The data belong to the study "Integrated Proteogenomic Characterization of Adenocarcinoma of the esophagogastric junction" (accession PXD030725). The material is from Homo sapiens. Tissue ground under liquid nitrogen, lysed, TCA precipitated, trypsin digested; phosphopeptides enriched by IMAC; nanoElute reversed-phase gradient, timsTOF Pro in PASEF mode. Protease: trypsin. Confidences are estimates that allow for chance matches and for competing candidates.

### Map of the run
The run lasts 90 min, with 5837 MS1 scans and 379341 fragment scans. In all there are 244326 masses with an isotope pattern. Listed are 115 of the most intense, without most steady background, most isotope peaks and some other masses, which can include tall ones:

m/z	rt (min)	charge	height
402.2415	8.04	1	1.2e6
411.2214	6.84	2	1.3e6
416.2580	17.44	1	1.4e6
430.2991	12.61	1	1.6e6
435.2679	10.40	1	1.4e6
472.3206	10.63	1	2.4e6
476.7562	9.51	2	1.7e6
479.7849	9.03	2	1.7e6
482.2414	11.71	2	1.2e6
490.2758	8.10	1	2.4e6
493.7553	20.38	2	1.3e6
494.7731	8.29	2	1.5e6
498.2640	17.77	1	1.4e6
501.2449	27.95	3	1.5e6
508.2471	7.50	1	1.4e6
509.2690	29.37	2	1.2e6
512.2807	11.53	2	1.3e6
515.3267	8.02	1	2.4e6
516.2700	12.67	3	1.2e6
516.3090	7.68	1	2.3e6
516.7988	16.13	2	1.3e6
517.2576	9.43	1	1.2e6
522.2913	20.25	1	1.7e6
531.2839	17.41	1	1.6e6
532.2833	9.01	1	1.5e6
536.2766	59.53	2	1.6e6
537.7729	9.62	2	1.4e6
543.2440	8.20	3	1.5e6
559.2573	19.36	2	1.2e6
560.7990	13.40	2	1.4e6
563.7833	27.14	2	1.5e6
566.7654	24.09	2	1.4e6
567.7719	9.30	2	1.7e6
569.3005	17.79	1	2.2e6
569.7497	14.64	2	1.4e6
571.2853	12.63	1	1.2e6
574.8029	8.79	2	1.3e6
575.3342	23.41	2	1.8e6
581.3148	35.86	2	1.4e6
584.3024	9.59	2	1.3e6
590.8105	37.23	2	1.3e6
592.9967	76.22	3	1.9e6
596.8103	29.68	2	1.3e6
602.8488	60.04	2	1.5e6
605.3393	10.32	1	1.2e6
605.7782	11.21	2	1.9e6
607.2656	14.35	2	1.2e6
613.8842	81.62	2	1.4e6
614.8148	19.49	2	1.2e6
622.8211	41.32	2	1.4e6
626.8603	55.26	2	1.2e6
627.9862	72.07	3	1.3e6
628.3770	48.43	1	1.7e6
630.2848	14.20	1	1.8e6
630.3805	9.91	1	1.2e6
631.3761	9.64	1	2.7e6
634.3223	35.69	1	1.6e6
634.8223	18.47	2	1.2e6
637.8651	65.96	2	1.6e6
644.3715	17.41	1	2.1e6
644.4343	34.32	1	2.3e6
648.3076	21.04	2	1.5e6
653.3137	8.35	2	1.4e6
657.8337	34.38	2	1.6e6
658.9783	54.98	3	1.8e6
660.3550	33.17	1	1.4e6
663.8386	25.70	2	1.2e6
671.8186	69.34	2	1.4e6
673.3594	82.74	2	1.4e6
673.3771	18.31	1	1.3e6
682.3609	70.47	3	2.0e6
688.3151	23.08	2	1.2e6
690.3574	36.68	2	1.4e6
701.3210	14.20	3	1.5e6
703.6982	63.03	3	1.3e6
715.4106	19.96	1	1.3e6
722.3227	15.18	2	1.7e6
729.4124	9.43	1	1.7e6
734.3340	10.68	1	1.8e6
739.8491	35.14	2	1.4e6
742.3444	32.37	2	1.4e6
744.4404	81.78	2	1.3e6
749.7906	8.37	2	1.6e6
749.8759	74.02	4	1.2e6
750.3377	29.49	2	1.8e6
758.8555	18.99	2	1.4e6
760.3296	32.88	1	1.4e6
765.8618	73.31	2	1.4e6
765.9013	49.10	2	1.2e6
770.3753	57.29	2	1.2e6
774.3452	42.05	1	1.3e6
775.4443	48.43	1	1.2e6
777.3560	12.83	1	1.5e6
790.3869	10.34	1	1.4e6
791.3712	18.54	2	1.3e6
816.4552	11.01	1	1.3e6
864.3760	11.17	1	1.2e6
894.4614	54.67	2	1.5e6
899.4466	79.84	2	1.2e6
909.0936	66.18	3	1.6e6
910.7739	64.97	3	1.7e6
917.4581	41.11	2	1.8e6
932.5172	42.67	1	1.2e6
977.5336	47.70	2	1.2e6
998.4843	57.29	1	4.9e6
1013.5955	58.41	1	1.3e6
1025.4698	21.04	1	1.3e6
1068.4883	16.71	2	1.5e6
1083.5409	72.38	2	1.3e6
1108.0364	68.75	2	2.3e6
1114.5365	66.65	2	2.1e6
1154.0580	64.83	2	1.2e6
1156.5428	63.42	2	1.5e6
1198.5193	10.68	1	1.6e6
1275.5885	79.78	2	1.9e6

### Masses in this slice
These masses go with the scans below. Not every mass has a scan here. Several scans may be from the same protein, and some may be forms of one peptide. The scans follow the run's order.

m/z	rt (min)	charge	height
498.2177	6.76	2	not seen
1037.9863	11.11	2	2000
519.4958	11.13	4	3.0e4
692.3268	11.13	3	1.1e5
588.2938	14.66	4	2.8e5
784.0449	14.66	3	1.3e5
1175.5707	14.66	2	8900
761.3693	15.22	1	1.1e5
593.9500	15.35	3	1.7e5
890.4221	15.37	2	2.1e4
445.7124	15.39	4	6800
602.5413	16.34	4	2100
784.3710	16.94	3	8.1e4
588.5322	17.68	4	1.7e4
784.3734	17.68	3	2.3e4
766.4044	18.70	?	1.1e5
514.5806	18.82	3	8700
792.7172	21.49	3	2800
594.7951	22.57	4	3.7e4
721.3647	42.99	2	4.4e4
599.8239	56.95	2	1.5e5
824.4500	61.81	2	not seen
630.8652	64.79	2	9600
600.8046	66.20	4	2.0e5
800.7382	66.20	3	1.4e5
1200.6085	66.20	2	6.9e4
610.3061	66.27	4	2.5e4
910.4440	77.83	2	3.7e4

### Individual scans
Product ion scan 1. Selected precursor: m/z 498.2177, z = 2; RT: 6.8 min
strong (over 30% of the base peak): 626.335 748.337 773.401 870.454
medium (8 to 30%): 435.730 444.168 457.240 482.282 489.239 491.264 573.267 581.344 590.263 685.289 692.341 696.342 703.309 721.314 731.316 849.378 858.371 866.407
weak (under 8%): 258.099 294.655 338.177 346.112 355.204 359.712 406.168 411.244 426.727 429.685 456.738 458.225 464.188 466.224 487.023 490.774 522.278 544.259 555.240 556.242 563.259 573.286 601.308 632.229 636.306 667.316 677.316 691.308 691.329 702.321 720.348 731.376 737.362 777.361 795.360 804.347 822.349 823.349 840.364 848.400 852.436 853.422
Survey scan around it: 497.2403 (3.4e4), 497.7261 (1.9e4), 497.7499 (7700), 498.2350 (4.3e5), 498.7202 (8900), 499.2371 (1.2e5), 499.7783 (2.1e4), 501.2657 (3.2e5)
Proposed sequence: HHSDLYSH [tentative]
Fragment assignments: 858.371 (y7), 721.314 (y6), 590.263 (b5), 703.309 (y6-H2O), 840.364 (b7), 406.168 (y3), 823.349 (b7-H2O M+1), 822.349 (b7-H2O), 429.685 (y7^2+)

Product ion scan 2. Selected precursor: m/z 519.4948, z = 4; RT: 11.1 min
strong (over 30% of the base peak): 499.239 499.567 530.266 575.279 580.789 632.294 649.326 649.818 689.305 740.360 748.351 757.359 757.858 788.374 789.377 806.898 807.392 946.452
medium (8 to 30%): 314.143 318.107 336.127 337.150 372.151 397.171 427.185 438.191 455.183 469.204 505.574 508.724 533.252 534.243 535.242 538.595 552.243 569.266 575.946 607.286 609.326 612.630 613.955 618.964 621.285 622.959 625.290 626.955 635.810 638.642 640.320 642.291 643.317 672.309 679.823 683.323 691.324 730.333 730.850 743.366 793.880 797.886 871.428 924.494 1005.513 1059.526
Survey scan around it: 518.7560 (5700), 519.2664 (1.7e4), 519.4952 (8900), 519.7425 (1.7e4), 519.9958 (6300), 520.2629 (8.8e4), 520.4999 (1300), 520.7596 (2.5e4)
Proposed sequence: YGNQVSEHTLGTVHTHSAH [firm]
Fragment assignments: 757.858 (y14^2+ M+1), 757.359 (y14^2+), 946.452 (y9), 806.898 (y15^2+), 689.305 (y6), 580.789 (y11^2+), 530.266 (y10^2+), 789.377 (y7 M+1), 788.374 (y7), 649.326 (y12^2+), 748.351 (y14-H2O^2+), 640.320 (y12-H2O^2+), 552.243 (y5), 618.964 (y17^3+), 508.724 (b9^2+), 1059.526 (y10), 534.243 (y5-H2O), 455.183 (int SEHT), 797.886 (y15-H2O^2+), 314.143 (y3), 318.107 (b3-NH3)

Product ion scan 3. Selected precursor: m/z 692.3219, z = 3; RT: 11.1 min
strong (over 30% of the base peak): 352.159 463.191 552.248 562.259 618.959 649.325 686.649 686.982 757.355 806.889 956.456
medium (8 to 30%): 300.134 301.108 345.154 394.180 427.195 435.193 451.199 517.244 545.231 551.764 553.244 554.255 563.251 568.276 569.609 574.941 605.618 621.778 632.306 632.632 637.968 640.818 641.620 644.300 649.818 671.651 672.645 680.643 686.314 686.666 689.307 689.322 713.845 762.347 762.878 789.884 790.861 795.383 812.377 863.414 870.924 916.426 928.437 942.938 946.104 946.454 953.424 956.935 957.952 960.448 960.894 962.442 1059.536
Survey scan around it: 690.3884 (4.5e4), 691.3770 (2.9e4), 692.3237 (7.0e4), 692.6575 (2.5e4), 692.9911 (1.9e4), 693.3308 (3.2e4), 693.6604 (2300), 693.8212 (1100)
The same neutral mass as scan 2, at another charge and at about the same time. Recurring here: that scan's y5, y6, y9, y10, y12^2+, y14^2+, y15^2+ and y17^3+.
Proposed sequence: YGNQVSEHTLGTVHTHSAH [firm]
Fragment assignments: 757.355 (y14^2+), 686.982 (precursor-NH3^3+ M+1), 806.889 (y15^2+), 463.191 (b4), 956.456 (y18^2+), 649.325 (y12^2+), 686.649 (precursor-NH3^3+), 562.259 (b5), 618.959 (y17^3+), 552.248 (y5), 545.231 (b5-NH3), 686.314 (precursor-H2O^3+), 870.924 (y16^2+), 637.968 (y18^3+), 960.448 (b18^2+), 451.199 (y4), 689.307 (y6), 928.437 (y9-H2O), 345.154 (y6^2+), 762.347 (b14^2+), 946.454 (y9), 713.845 (y13^2+), 435.193 (a4), 644.300 (b12^2+), 1059.536 (y10), 916.426 (b17-NH3^2+)

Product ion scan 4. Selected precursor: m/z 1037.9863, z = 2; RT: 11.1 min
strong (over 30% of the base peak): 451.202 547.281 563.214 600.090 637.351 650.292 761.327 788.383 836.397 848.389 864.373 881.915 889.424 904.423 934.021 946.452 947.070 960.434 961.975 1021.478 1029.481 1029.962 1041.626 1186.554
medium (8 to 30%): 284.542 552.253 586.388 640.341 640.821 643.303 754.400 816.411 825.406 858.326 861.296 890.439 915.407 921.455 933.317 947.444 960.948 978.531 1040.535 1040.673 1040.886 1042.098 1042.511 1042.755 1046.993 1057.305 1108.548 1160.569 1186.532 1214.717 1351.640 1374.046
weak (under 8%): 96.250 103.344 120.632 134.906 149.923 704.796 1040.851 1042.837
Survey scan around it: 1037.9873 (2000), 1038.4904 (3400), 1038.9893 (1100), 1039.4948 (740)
Same neutral mass and time as scan 3, whose b18^2+, y4, y5 and y9 recur. So this is probably the same peptide, although on its own this scan gives no match.
Proposed sequence: unidentified

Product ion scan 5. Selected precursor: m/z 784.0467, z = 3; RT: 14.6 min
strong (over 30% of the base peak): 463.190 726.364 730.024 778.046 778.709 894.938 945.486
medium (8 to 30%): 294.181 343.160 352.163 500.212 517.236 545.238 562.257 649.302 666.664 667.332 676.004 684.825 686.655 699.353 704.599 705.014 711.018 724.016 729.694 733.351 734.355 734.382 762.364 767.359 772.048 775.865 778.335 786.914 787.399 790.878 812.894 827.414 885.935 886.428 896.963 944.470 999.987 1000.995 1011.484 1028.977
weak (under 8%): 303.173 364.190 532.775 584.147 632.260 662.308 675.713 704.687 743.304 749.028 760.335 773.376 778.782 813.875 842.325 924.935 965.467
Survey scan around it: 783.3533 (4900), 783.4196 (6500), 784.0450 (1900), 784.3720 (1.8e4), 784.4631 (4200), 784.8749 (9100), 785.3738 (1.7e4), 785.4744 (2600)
Compared with scan 2, the neutral mass is about 275.17 Da heavier. Moved by the same mass, divided by the ion's charge: scan 2's y5 to 827.414 (y7 here), y12^2+ to 786.914 (y14^2+ here), y14^2+ to 894.938 (y16^2+ here), y15^2+ to 944.470 (y17^2+ here).
Proposed sequence: YGNQVSEHTLGTVHTHSAHFK [good]
Fragment assignments: 894.938 (y16^2+), 778.046 (precursor-H2O^3+), 726.364 (y6), 463.190 (b4), 944.470 (y17^2+), 562.257 (b5), 827.414 (y7), 786.914 (y14^2+), 545.238 (b5-NH3), 812.894 (b15^2+), 500.212 (b9-NH3^2+), 762.364 (b14^2+), 886.428 (y16-NH3^2+), 729.694 (y20^3+), 684.825 (b13-H2O^2+), 294.181 (y2), 649.302 (b6), 885.935 (y16-H2O^2+), 778.335 (b7), 1028.977 (b19^2+), 999.987 (y18-NH3^2+), 924.935 (b17^2+), 632.260 (b6-NH3), 760.335 (b7-H2O)

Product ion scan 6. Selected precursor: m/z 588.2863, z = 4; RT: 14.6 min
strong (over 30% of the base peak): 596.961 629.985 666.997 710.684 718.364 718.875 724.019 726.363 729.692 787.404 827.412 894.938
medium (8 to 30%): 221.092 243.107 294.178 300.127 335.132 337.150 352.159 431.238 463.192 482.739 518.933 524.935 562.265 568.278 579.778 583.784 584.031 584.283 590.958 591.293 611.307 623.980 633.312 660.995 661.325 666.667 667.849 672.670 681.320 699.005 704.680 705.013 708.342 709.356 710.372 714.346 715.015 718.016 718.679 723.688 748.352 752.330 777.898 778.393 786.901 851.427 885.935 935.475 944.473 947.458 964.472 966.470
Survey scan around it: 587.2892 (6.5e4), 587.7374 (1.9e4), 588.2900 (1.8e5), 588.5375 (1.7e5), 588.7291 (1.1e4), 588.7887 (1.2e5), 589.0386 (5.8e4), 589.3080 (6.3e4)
The same neutral mass as scan 5, at another charge and at about the same time. The peaks in common include scan 5's b5, y2, y6, y7, y14^2+, y16^2+, y17^2+ and y20^3+.
Proposed sequence: YGNQVSEHTLGTVHTHSAHFK [firm]
Fragment assignments: 729.692 (y20^3+), 894.938 (y16^2+), 827.412 (y7), 726.363 (y6), 596.961 (y16^3+), 629.985 (y17^3+), 710.684 (y19^3+), 787.404 (y14^2+ M+1), 786.901 (y14^2+), 611.307 (y11^2+), 964.472 (y8), 944.473 (y17^2+), 667.849 (y12^2+), 294.178 (y2), 584.031 (precursor-NH3^4+), 584.283 (precursor-NH3^4+ M+1), 482.739 (y8^2+), 885.935 (y16-H2O^2+), 672.670 (y18^3+), 300.127 (int GNQ), 431.238 (y3), 463.192 (b4), 335.132 (b3), 524.935 (y14^3+), 778.393 (y14-NH3^2+), 583.784 (precursor-H2O^4+), 935.475 (y17-H2O^2+), 221.092 (b2), 851.427 (y15^2+), 562.265 (b5), 243.107 (int NQ), 777.898 (y14-H2O^2+)

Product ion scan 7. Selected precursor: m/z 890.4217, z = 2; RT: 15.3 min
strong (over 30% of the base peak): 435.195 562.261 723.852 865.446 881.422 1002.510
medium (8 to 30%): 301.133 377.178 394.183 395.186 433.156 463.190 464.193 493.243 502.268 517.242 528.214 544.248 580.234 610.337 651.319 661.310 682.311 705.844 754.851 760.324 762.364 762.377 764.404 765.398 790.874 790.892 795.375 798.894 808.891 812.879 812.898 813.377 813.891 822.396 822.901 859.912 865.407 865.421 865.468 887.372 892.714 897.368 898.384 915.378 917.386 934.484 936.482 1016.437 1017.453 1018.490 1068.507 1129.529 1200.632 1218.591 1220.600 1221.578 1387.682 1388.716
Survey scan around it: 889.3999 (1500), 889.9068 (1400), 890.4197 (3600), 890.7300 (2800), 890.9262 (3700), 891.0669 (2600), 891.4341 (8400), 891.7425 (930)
Against scan 3, the neutral mass is about 295.12 Da lighter. Shared peaks include that scan's b4, b5 and b14^2+. Shifted by that mass, divided by the ion's charge: that scan's b18^2+ to 812.898 (b15^2+ here), y6 to 394.183 (y3 here), y10 to 764.404 (y7 here), y18^2+ to 808.891 (y15^2+ here).
Proposed sequence: YGNQVSEHTLGTVHTH [firm]
Fragment assignments: 881.422 (precursor-H2O^2+), 1002.510 (y9), 865.446 (y8), 562.261 (b5), 435.195 (a4), 764.404 (y7), 1218.591 (y11), 651.319 (y6), 760.324 (b7-H2O), 463.190 (b4), 808.891 (y15^2+), 1129.529 (b10), 762.364 (b14^2+), 898.384 (b8-NH3), 394.183 (y3), 544.248 (b5-H2O), 915.378 (b8), 493.243 (y4), 812.898 (b15^2+), 897.368 (b8-H2O), 1016.437 (b9)

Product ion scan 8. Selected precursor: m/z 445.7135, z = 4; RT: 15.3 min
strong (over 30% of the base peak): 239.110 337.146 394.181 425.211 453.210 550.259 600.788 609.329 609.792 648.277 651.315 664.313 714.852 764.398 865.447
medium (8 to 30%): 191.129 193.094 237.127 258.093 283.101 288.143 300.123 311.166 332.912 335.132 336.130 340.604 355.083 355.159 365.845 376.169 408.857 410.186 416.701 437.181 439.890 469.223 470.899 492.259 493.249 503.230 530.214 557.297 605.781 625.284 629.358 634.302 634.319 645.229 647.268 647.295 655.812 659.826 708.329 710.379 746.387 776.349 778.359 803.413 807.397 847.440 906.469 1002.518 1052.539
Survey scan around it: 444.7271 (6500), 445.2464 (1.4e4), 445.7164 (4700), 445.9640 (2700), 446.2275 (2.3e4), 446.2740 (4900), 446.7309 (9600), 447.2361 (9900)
The same neutral mass as scan 7, at another charge and at about the same time. Shared peaks include that scan's y3, y4, y6, y7 and y8.
Proposed sequence: YGNQVSEHTLGTVHTH [firm]
Fragment assignments: 651.315 (y6), 865.447 (y8), 600.788 (y11-H2O^2+), 764.398 (y7), 239.110 (y2-H2O), 394.181 (y3), 453.210 (int VSEH), 609.792 (y11^2+), 493.249 (y4), 847.440 (y8-H2O), 746.387 (y7-H2O), 439.890 (y12^3+), 193.094 (a2), 376.169 (y3-H2O), 335.132 (b3)

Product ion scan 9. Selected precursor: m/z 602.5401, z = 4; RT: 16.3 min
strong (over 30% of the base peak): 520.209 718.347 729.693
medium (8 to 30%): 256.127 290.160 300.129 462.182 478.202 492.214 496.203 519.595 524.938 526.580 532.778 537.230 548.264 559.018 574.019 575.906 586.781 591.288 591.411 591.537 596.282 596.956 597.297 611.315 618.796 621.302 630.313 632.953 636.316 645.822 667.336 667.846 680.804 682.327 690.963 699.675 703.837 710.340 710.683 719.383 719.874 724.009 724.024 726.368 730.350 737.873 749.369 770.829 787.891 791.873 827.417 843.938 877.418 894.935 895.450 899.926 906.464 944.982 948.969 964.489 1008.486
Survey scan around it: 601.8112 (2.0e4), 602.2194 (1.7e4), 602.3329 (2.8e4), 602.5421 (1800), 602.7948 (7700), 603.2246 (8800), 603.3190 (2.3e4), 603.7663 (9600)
Against scan 5, this peptide measures about 57.01 Da heavier. Recurring here: that scan's y6, y7, y16^2+ and y20^3+. Moved by the same mass: scan 5's b4 to 520.209.
Proposed sequence: (cam)-YGNQVSEHTLGTVHTHSAHFK [good]
Fragment assignments: 729.693 (y20^3+), 520.209 (b4), 710.683 (y19^3+), 667.846 (y12^2+), 827.417 (y7), 894.935 (y16^2+), 726.368 (y6), 964.489 (y8), 524.938 (y14^3+), 611.315 (y11^2+), 478.202 (b8-NH3^2+), 537.230 (b9^2+), 300.129 (int GNQ), 596.956 (y16^3+)

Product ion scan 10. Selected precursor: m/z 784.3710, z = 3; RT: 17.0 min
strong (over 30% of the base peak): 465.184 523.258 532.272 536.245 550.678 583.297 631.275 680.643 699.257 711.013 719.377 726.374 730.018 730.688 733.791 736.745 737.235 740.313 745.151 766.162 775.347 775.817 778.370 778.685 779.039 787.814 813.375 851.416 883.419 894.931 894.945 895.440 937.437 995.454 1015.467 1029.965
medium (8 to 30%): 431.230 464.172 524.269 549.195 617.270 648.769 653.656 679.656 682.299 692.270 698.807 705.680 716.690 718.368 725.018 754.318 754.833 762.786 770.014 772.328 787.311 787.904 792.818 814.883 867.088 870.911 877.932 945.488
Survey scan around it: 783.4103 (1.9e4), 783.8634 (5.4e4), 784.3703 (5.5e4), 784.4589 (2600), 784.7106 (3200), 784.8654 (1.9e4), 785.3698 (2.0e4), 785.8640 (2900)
Proposed sequence: YGN(deam)QVSEHTLGTVHTHSAHFK [speculative]; else YGNQ(deam)VSEHTLGTVHTHSAHFK [speculative]
Same sequence; the site is what is uncertain.
Fragment assignments, assuming the first: 813.375 (b15^2+), 711.013 (y19^3+), 778.370 (precursor-H2O^3+), 895.440 (y16^2+ M+1), 523.258 (y9-H2O^2+), 726.374 (y6), 894.945 (y16^2+), 851.416 (y15^2+), 730.018 (y20^3+), 532.272 (y9^2+), 778.685 (precursor-NH3^3+), 718.368 (y13^2+), 464.172 (b4), 431.230 (y3)

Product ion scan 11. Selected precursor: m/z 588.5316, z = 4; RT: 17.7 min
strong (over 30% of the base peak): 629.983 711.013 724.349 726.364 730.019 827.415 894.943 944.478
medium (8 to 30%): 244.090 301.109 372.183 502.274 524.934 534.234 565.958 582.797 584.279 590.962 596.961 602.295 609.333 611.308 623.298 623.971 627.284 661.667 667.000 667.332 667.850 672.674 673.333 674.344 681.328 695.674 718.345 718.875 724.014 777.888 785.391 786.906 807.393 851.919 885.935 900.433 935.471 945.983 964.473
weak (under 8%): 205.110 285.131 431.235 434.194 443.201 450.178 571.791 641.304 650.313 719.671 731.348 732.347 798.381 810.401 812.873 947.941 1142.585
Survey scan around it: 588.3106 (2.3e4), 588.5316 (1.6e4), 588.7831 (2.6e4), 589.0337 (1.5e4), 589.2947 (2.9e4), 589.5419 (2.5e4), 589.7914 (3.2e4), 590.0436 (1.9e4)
Relative to scan 5, this peptide measures about 0.98 Da heavier. Shared peaks include scan 5's y6, y7, y14^2+, y16^2+ and y17^2+. Shifted by that mass, divided by the ion's charge: that scan's y20^3+ to 730.019.
Proposed sequence: YGN(deam)QVSEHTLGTVHTHSAHFK [tentative]; else YGNQVSEHTLGTVHTHSAHFK at M+1 [speculative]; else YGNQ(deam)VSEHTLGTVHTHSAHFK [speculative]
Fragment assignments, assuming the first: 730.019 (y20^3+), 726.364 (y6), 894.943 (y16^2+), 711.013 (y19^3+), 629.983 (y17^3+), 944.478 (y17^2+), 827.415 (y7), 596.961 (y16^3+), 611.308 (y11^2+), 786.906 (y14^2+), 244.090 (int N(deam)Q), 885.935 (y16-H2O^2+), 584.279 (precursor-NH3^4+), 935.471 (y17-H2O^2+), 667.850 (y12^2+), 964.473 (y8), 582.797 (y10^2+), 602.295 (y11-H2O^2+), 524.934 (y14^3+), 502.274 (y4), 672.674 (y18^3+), 777.888 (y14-H2O^2+), 285.131 (int HF), 431.235 (y3), 450.178 (b8-NH3^2+), 443.201 (int SAHF)

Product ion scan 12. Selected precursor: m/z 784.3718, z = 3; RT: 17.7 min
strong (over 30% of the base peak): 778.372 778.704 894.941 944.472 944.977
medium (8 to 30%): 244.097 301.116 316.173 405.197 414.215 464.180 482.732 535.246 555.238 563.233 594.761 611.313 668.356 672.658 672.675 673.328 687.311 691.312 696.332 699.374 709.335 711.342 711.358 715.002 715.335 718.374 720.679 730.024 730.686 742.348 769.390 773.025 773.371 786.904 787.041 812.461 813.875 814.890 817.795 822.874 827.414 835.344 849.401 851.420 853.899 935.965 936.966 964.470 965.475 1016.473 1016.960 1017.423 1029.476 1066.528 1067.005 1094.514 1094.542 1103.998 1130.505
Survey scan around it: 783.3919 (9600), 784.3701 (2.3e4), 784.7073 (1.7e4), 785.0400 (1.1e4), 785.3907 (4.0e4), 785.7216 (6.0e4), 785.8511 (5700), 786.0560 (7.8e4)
Relative to scan 5, the neutral mass is about 0.98 Da heavier. Shared peaks include that scan's y7, y14^2+, y16^2+ and y17^2+. Shifted by that mass, divided by the ion's charge: that scan's b19^2+ to 1029.476, y20^3+ to 730.024.
Proposed sequence: YGN(deam)QVSEHTLGTVHTHSAHFK [fair]; else YGNQ(deam)VSEHTLGTVHTHSAHFK [speculative]
Same sequence; the site is what is uncertain.
Fragment assignments, assuming the first: 778.704 (precursor-NH3^3+), 778.372 (precursor-H2O^3+), 944.977 (y17^2+ M+1), 894.941 (y16^2+), 944.472 (y17^2+), 718.374 (y13^2+), 464.180 (b4), 827.414 (y7), 611.313 (y11^2+), 964.470 (y8), 1094.514 (b20-NH3^2+), 730.024 (y20^3+), 672.675 (y18^3+), 851.420 (y15^2+), 935.965 (y17-NH3^2+), 786.904 (y14^2+), 1094.542 (y20^2+), 414.215 (y7^2+), 1029.476 (b19^2+), 301.116 (int GN(deam)Q), 482.732 (y8^2+), 1017.423 (b9), 709.335 (y6-NH3), 1130.505 (b10)

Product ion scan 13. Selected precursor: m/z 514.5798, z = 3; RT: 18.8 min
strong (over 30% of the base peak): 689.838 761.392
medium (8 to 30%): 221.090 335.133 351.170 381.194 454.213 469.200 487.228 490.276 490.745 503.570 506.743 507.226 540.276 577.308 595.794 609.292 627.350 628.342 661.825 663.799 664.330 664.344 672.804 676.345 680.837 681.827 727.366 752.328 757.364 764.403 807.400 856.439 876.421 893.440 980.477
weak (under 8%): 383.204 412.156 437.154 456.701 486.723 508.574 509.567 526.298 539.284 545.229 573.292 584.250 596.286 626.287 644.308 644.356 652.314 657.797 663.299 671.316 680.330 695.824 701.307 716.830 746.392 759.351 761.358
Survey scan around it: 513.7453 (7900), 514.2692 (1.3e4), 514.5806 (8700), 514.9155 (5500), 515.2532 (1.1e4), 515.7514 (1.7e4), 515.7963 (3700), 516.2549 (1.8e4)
Against scan 8, the neutral mass is about 238.11 Da lighter. Shared peaks include that scan's b3. Shifted by that mass, divided by the ion's charge: that scan's y7 to 526.298 (y5 here), y8 to 627.350 (y6 here), y11^2+ to 490.745 (y9^2+ here).
Proposed sequence: YGNQVSEHTLGTVH [firm]
Fragment assignments: 689.838 (y13^2+), 490.745 (y9^2+), 595.794 (y11-NH3^2+), 540.276 (y10^2+), 980.477 (y9), 627.350 (y6), 680.837 (y13-H2O^2+), 764.403 (y7), 893.440 (y8), 221.090 (b2), 335.133 (b3), 644.308 (b12^2+), 545.229 (b5-NH3), 526.298 (y5), 746.392 (y7-H2O), 652.314 (y12-H2O^2+), 508.574 (precursor-H2O^3+)

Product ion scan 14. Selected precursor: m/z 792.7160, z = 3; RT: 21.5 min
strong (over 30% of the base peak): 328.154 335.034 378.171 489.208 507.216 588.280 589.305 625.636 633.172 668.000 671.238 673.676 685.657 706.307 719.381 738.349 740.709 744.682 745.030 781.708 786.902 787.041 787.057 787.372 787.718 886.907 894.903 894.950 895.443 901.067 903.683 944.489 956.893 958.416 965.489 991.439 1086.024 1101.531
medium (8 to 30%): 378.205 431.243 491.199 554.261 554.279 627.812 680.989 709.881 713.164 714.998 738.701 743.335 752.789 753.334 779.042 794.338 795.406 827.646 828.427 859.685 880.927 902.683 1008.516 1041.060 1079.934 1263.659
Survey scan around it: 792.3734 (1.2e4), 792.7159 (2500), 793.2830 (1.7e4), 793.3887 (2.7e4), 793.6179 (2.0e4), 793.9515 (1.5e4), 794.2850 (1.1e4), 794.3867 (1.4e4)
Proposed sequence: (+26)-YGNQVSEHTLGTVHTHSAHFK [tentative]
Fragment assignments: 787.372 (precursor-NH3^3+ M+1), 944.489 (y17^2+), 589.305 (y5), 588.280 (b5), 489.208 (b4), 894.950 (y16^2+), 787.041 (precursor-NH3^3+), 786.902 (y14^2+), 431.243 (y3), 1008.516 (y18^2+)

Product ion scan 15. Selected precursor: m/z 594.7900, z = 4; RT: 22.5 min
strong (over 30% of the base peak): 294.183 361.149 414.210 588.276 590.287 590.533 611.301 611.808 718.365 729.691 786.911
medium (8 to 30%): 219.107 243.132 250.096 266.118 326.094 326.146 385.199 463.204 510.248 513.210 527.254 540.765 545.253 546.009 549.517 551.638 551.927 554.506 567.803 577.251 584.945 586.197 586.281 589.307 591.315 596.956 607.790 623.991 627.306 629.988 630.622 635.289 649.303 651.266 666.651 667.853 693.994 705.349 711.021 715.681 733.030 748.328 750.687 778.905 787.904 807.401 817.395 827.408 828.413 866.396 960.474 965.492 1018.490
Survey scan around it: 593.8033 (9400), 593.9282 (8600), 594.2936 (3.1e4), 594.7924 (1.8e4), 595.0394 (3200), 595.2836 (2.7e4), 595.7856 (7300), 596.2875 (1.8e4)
Compared with scan 5, this peptide measures about 26.01 Da heavier. Shared peaks include scan 5's y2, y7, y14^2+ and y20^3+. Moved by the same mass: that scan's b5 to 588.276.
Proposed sequence: (+26)-YGNQVSEHTLGTVHTHSAHFK [good]
Fragment assignments: 590.287 (precursor-H2O^4+), 729.691 (y20^3+), 590.533 (precursor-NH3^4+), 718.365 (y13^2+), 294.183 (y2), 786.911 (y14^2+), 611.808 (y11^2+ M+1), 611.301 (y11^2+), 588.276 (b5), 361.149 (b3), 414.210 (y7^2+), 326.146 (int THS), 589.307 (y5), 817.395 (b15-NH3^2+), 513.210 (b9-NH3^2+), 243.132 (y4-NH3^2+), 463.204 (int HTHS), 649.303 (b18^3+), 827.408 (y7), 596.956 (y16^3+), 629.988 (y17^3+), 667.853 (y12^2+)

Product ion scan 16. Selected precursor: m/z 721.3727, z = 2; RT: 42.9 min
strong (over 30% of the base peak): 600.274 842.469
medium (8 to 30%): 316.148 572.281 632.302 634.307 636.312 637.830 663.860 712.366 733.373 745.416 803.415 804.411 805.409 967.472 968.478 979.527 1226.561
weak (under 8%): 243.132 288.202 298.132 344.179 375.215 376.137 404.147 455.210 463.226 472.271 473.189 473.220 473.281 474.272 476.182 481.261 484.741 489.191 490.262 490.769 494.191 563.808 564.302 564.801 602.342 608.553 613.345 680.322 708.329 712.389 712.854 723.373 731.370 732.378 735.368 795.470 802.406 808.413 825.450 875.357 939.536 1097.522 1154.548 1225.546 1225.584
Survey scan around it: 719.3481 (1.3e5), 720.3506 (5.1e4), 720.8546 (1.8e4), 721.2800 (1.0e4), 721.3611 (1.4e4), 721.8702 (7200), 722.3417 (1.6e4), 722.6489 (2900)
Proposed sequence: DTVFHPSGAIEIR [firm]
Fragment assignments: 842.469 (y8), 600.274 (b5), 572.281 (a5), 979.527 (y9), 712.366 (precursor-H2O^2+), 663.860 (y12^2+), 745.416 (y7), 316.148 (b3), 712.854 (precursor-NH3^2+), 481.261 (y9-H2O^2+), 463.226 (b4), 288.202 (y2), 563.808 (y10^2+), 490.262 (y9^2+), 613.345 (y11^2+), 825.450 (y8-NH3), 1154.548 (b11), 243.132 (int IE)

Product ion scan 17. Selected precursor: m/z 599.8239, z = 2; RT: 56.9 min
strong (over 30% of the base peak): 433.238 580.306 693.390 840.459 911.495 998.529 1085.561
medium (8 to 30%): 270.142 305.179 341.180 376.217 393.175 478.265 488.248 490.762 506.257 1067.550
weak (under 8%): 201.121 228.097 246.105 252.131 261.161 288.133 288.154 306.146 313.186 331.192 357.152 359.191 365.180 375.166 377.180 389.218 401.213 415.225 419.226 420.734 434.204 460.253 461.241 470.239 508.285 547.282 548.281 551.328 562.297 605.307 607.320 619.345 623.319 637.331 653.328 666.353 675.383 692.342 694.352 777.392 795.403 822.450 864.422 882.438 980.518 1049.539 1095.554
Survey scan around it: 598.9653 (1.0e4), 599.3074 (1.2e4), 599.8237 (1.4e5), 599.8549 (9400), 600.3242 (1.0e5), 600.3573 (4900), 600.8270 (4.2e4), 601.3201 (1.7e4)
Proposed sequence: ISSAFLFGATGK [firm]
Fragment assignments: 693.390 (y7), 580.306 (y6), 840.459 (y8), 1085.561 (y11), 998.529 (y10), 433.238 (y5), 911.495 (y9), 506.257 (b5), 270.142 (b3-H2O), 305.179 (y3), 393.175 (int SSAF), 478.265 (a5), 341.180 (b4-H2O), 490.762 (y10-H2O^2+), 376.217 (y4), 1067.550 (y11-H2O), 488.248 (b5-H2O), 306.146 (int SAF), 419.226 (int SAFL), 619.345 (b6), 980.518 (y10-H2O), 246.105 (int SSA), 359.191 (b4), 201.121 (b2), 288.133 (int SAF-H2O), 389.218 (int LFGA), 261.161 (int FL), 415.225 (y5-H2O), 377.180 (int FGAT), 562.297 (y6-H2O), 228.097 (int SSA-H2O), 822.450 (y8-H2O), 288.154 (b3), 420.734 (y8^2+), 675.383 (y7-H2O)

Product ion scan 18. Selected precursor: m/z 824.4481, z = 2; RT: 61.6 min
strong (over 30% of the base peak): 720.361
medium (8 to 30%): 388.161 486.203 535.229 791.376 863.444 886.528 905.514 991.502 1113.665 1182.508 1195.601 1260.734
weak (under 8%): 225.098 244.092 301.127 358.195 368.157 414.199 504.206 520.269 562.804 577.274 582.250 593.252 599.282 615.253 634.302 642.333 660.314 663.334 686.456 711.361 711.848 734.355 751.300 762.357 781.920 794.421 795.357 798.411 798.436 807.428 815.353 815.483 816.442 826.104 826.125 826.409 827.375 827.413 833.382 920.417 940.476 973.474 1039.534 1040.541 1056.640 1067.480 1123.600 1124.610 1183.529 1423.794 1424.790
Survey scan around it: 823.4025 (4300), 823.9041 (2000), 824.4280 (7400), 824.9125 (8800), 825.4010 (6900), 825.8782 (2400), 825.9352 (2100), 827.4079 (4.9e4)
Proposed sequence: SHYFGGLAETVLVVR [firm]
Fragment assignments: 388.161 (b3), 1113.665 (y11), 535.229 (b4), 886.528 (y8), 1260.734 (y12), 1056.640 (y10), 225.098 (b2), 1424.790 (y13 M+1), 1423.794 (y13), 762.357 (b7), 686.456 (y6), 368.157 (int YFG)

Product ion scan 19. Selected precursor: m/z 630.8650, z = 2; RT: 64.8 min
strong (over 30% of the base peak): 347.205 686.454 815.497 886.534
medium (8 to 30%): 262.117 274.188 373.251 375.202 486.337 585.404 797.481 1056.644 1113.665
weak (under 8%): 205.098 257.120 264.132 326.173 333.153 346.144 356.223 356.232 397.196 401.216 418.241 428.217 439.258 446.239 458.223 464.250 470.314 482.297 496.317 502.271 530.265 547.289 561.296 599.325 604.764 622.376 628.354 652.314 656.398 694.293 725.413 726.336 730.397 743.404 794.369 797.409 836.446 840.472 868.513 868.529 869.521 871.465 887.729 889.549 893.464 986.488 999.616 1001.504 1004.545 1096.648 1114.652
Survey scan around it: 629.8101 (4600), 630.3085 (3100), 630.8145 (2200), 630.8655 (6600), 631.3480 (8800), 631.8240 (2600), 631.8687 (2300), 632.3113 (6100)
Against scan 18, the neutral mass is about 387.17 Da lighter. The peaks in common include scan 18's y6, y8, y10 and y11.
Proposed sequence: FGGLAETVLVVR [firm]
Fragment assignments: 886.534 (y8), 815.497 (y7), 686.454 (y6), 347.205 (a4), 262.117 (b3), 585.404 (y5), 1113.665 (y11), 1056.644 (y10), 486.337 (y4), 797.481 (y7-H2O), 375.202 (b4), 373.251 (y3), 274.188 (y2), 868.529 (y8-H2O), 999.616 (y9), 869.521 (y8-NH3), 1096.648 (y11-NH3), 205.098 (b2), 418.241 (a5), 446.239 (b5), 356.232 (y3-NH3)

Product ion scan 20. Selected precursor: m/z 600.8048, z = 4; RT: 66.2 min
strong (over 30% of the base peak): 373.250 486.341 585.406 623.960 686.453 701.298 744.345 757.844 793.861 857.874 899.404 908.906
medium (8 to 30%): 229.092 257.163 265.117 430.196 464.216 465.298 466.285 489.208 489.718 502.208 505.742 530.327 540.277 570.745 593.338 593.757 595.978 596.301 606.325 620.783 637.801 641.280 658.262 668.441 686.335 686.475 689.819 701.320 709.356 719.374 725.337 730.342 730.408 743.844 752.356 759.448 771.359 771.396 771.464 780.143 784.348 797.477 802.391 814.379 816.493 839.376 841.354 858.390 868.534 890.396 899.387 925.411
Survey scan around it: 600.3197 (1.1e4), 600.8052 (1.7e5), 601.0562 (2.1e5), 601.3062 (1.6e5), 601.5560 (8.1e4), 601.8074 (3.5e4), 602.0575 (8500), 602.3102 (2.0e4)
Against scan 19, the neutral mass is about 1139.47 Da heavier. Recurring here: that scan's y3, y4, y5 and y6.
Proposed sequence: HHSDLYSHYFGGLAETVLVVR [good]
Fragment assignments: 757.844 (b13^2+), 486.341 (y4), 701.298 (b12^2+), 686.453 (y6), 373.250 (y3), 585.406 (y5), 899.404 (b16-H2O^2+), 857.874 (b15^2+), 570.745 (b9^2+), 257.163 (y2-NH3), 868.534 (y8-H2O), 797.477 (y7-H2O), 784.348 (b14-H2O^2+), 709.356 (y19^3+), 489.208 (b8^2+), 668.441 (y6-H2O), 596.301 (precursor-H2O^4+)

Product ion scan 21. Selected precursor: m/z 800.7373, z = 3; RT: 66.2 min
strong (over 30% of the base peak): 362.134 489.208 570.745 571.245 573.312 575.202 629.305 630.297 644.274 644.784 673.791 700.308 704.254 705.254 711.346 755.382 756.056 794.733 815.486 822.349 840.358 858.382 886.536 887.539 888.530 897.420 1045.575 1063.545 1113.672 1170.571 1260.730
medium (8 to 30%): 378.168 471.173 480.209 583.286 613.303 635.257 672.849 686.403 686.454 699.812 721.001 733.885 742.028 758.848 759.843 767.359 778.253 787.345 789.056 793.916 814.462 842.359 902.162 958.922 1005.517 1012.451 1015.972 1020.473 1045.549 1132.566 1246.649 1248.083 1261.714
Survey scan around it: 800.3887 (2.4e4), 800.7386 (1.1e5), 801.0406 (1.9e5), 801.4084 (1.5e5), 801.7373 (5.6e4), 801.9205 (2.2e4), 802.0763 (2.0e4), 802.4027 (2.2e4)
Same neutral mass as scan 20, in a different charge state and at about the same time. The peaks in common include scan 20's b8^2+, b9^2+ and y6.
Proposed sequence: HHSDLYSHYFGGLAETVLVVR [good]
Fragment assignments: 815.486 (y7), 1260.730 (y12), 822.349 (b7-H2O), 840.358 (b7), 1063.545 (y19^2+), 886.536 (y8), 794.733 (precursor-H2O^3+), 489.208 (b8^2+), 570.745 (b9^2+), 644.274 (b10^2+), 1113.672 (y11), 480.209 (b8-H2O^2+), 686.454 (y6)

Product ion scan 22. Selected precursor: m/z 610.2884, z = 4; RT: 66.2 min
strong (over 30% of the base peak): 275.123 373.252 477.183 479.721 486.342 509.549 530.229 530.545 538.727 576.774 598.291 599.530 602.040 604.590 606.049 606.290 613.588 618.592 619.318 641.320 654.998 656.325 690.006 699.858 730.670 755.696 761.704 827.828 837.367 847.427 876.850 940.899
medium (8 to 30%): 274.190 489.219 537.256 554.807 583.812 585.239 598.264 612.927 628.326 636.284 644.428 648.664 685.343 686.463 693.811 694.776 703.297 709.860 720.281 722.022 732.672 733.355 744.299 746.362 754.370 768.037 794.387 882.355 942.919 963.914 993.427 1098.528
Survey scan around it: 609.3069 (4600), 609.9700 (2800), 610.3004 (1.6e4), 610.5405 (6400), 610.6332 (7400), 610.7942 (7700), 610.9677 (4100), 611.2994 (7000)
Proposed sequence: HHSDLYSHYFGGLAETVLVVR plus a calcium ion in place of two protons (+37.947 Da), site not determined [tentative]
Fragment assignments: 486.342 (y4), 618.592 (b16^3+), 876.850 (b15^2+), 606.049 (precursor-NH3^4+), 373.252 (y3), 477.183 (b4), 641.320 (y12-NH3^2+), 275.123 (b2), 489.219 (b8^2+), 686.463 (y6), 722.022 (y19^3+), 274.190 (y2)

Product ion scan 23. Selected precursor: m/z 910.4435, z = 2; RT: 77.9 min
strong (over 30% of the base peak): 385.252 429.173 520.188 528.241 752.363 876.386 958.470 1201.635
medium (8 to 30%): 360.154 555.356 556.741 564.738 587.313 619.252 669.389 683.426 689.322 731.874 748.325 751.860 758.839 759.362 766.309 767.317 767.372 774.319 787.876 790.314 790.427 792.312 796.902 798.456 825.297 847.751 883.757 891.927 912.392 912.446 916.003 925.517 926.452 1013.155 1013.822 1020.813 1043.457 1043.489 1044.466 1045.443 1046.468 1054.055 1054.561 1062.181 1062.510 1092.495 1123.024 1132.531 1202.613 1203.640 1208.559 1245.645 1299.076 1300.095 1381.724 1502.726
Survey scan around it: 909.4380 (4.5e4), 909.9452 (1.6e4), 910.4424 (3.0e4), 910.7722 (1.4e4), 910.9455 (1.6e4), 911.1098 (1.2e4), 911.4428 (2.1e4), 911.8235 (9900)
Proposed sequence: (+26)-DAFC(cam)VFEQNQGLPLR [good]
Fragment assignments: 385.252 (y3), 1201.635 (y10), 520.188 (b4), 360.154 (b3), 1054.561 (y9), 925.517 (y8), 555.356 (y5), 748.325 (b6-H2O), 619.252 (b5), 683.426 (y6), 766.309 (b6)

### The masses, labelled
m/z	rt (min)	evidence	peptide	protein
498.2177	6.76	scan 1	HHSDLYSH (uncertain)	AOC3, if the peptide is right
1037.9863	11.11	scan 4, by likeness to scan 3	YGNQVSEHTLGTVHTHSAH	AOC3
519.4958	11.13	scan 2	YGNQVSEHTLGTVHTHSAH	AOC3
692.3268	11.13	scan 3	YGNQVSEHTLGTVHTHSAH	AOC3
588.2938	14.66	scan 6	YGNQVSEHTLGTVHTHSAHFK	AOC3
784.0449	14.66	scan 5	YGNQVSEHTLGTVHTHSAHFK	AOC3
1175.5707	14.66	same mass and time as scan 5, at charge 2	YGNQVSEHTLGTVHTHSAHFK	AOC3
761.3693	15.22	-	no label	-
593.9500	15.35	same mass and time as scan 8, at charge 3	YGNQVSEHTLGTVHTH	AOC3
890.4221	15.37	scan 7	YGNQVSEHTLGTVHTH	AOC3
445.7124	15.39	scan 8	YGNQVSEHTLGTVHTH	AOC3
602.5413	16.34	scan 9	(cam)-YGNQVSEHTLGTVHTHSAHFK	AOC3
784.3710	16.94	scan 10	YGN(deam)QVSEHTLGTVHTHSAHFK (only a guess)	AOC3, if the peptide is right
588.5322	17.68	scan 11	YGN(deam)QVSEHTLGTVHTHSAHFK (modification uncertain)	AOC3
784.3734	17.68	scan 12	YGN(deam)QVSEHTLGTVHTHSAHFK (site uncertain)	AOC3
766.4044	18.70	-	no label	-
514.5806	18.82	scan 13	YGNQVSEHTLGTVH	AOC3
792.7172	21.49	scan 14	(+26)-YGNQVSEHTLGTVHTHSAHFK (only a guess)	AOC3, if the peptide is right
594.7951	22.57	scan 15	(+26)-YGNQVSEHTLGTVHTHSAHFK	AOC3
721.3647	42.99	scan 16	DTVFHPSGAIEIR	AOC3
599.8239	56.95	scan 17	ISSAFLFGATGK	AOC3
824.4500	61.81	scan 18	SHYFGGLAETVLVVR	AOC3
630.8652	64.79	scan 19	FGGLAETVLVVR	AOC3
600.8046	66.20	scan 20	HHSDLYSHYFGGLAETVLVVR	AOC3
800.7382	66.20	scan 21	HHSDLYSHYFGGLAETVLVVR	AOC3
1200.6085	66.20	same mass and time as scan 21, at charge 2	HHSDLYSHYFGGLAETVLVVR	AOC3
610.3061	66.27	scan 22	HHSDLYSHYFGGLAETVLVVR plus a calcium ion in place of two protons (+37.947 Da), site not determined (only a guess)	AOC3, if the peptide is right
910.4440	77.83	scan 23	(+26)-DAFC(cam)VFEQNQGLPLR	AOC3

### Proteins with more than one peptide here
- Scans 2, 3, 5, 6, 7, 8, 9, 11, 12, 13, 15, 16, 17, 18, 19, 20, 21 and 23: 10 peptides of Amine oxidase [copper-containing] 3 (AOC3, Q16853). These scans cover residues 427-441, 443-463, 476-488 and 495-527 of its 763 residues. Scans 1, 10, 14 and 22 may belong here too.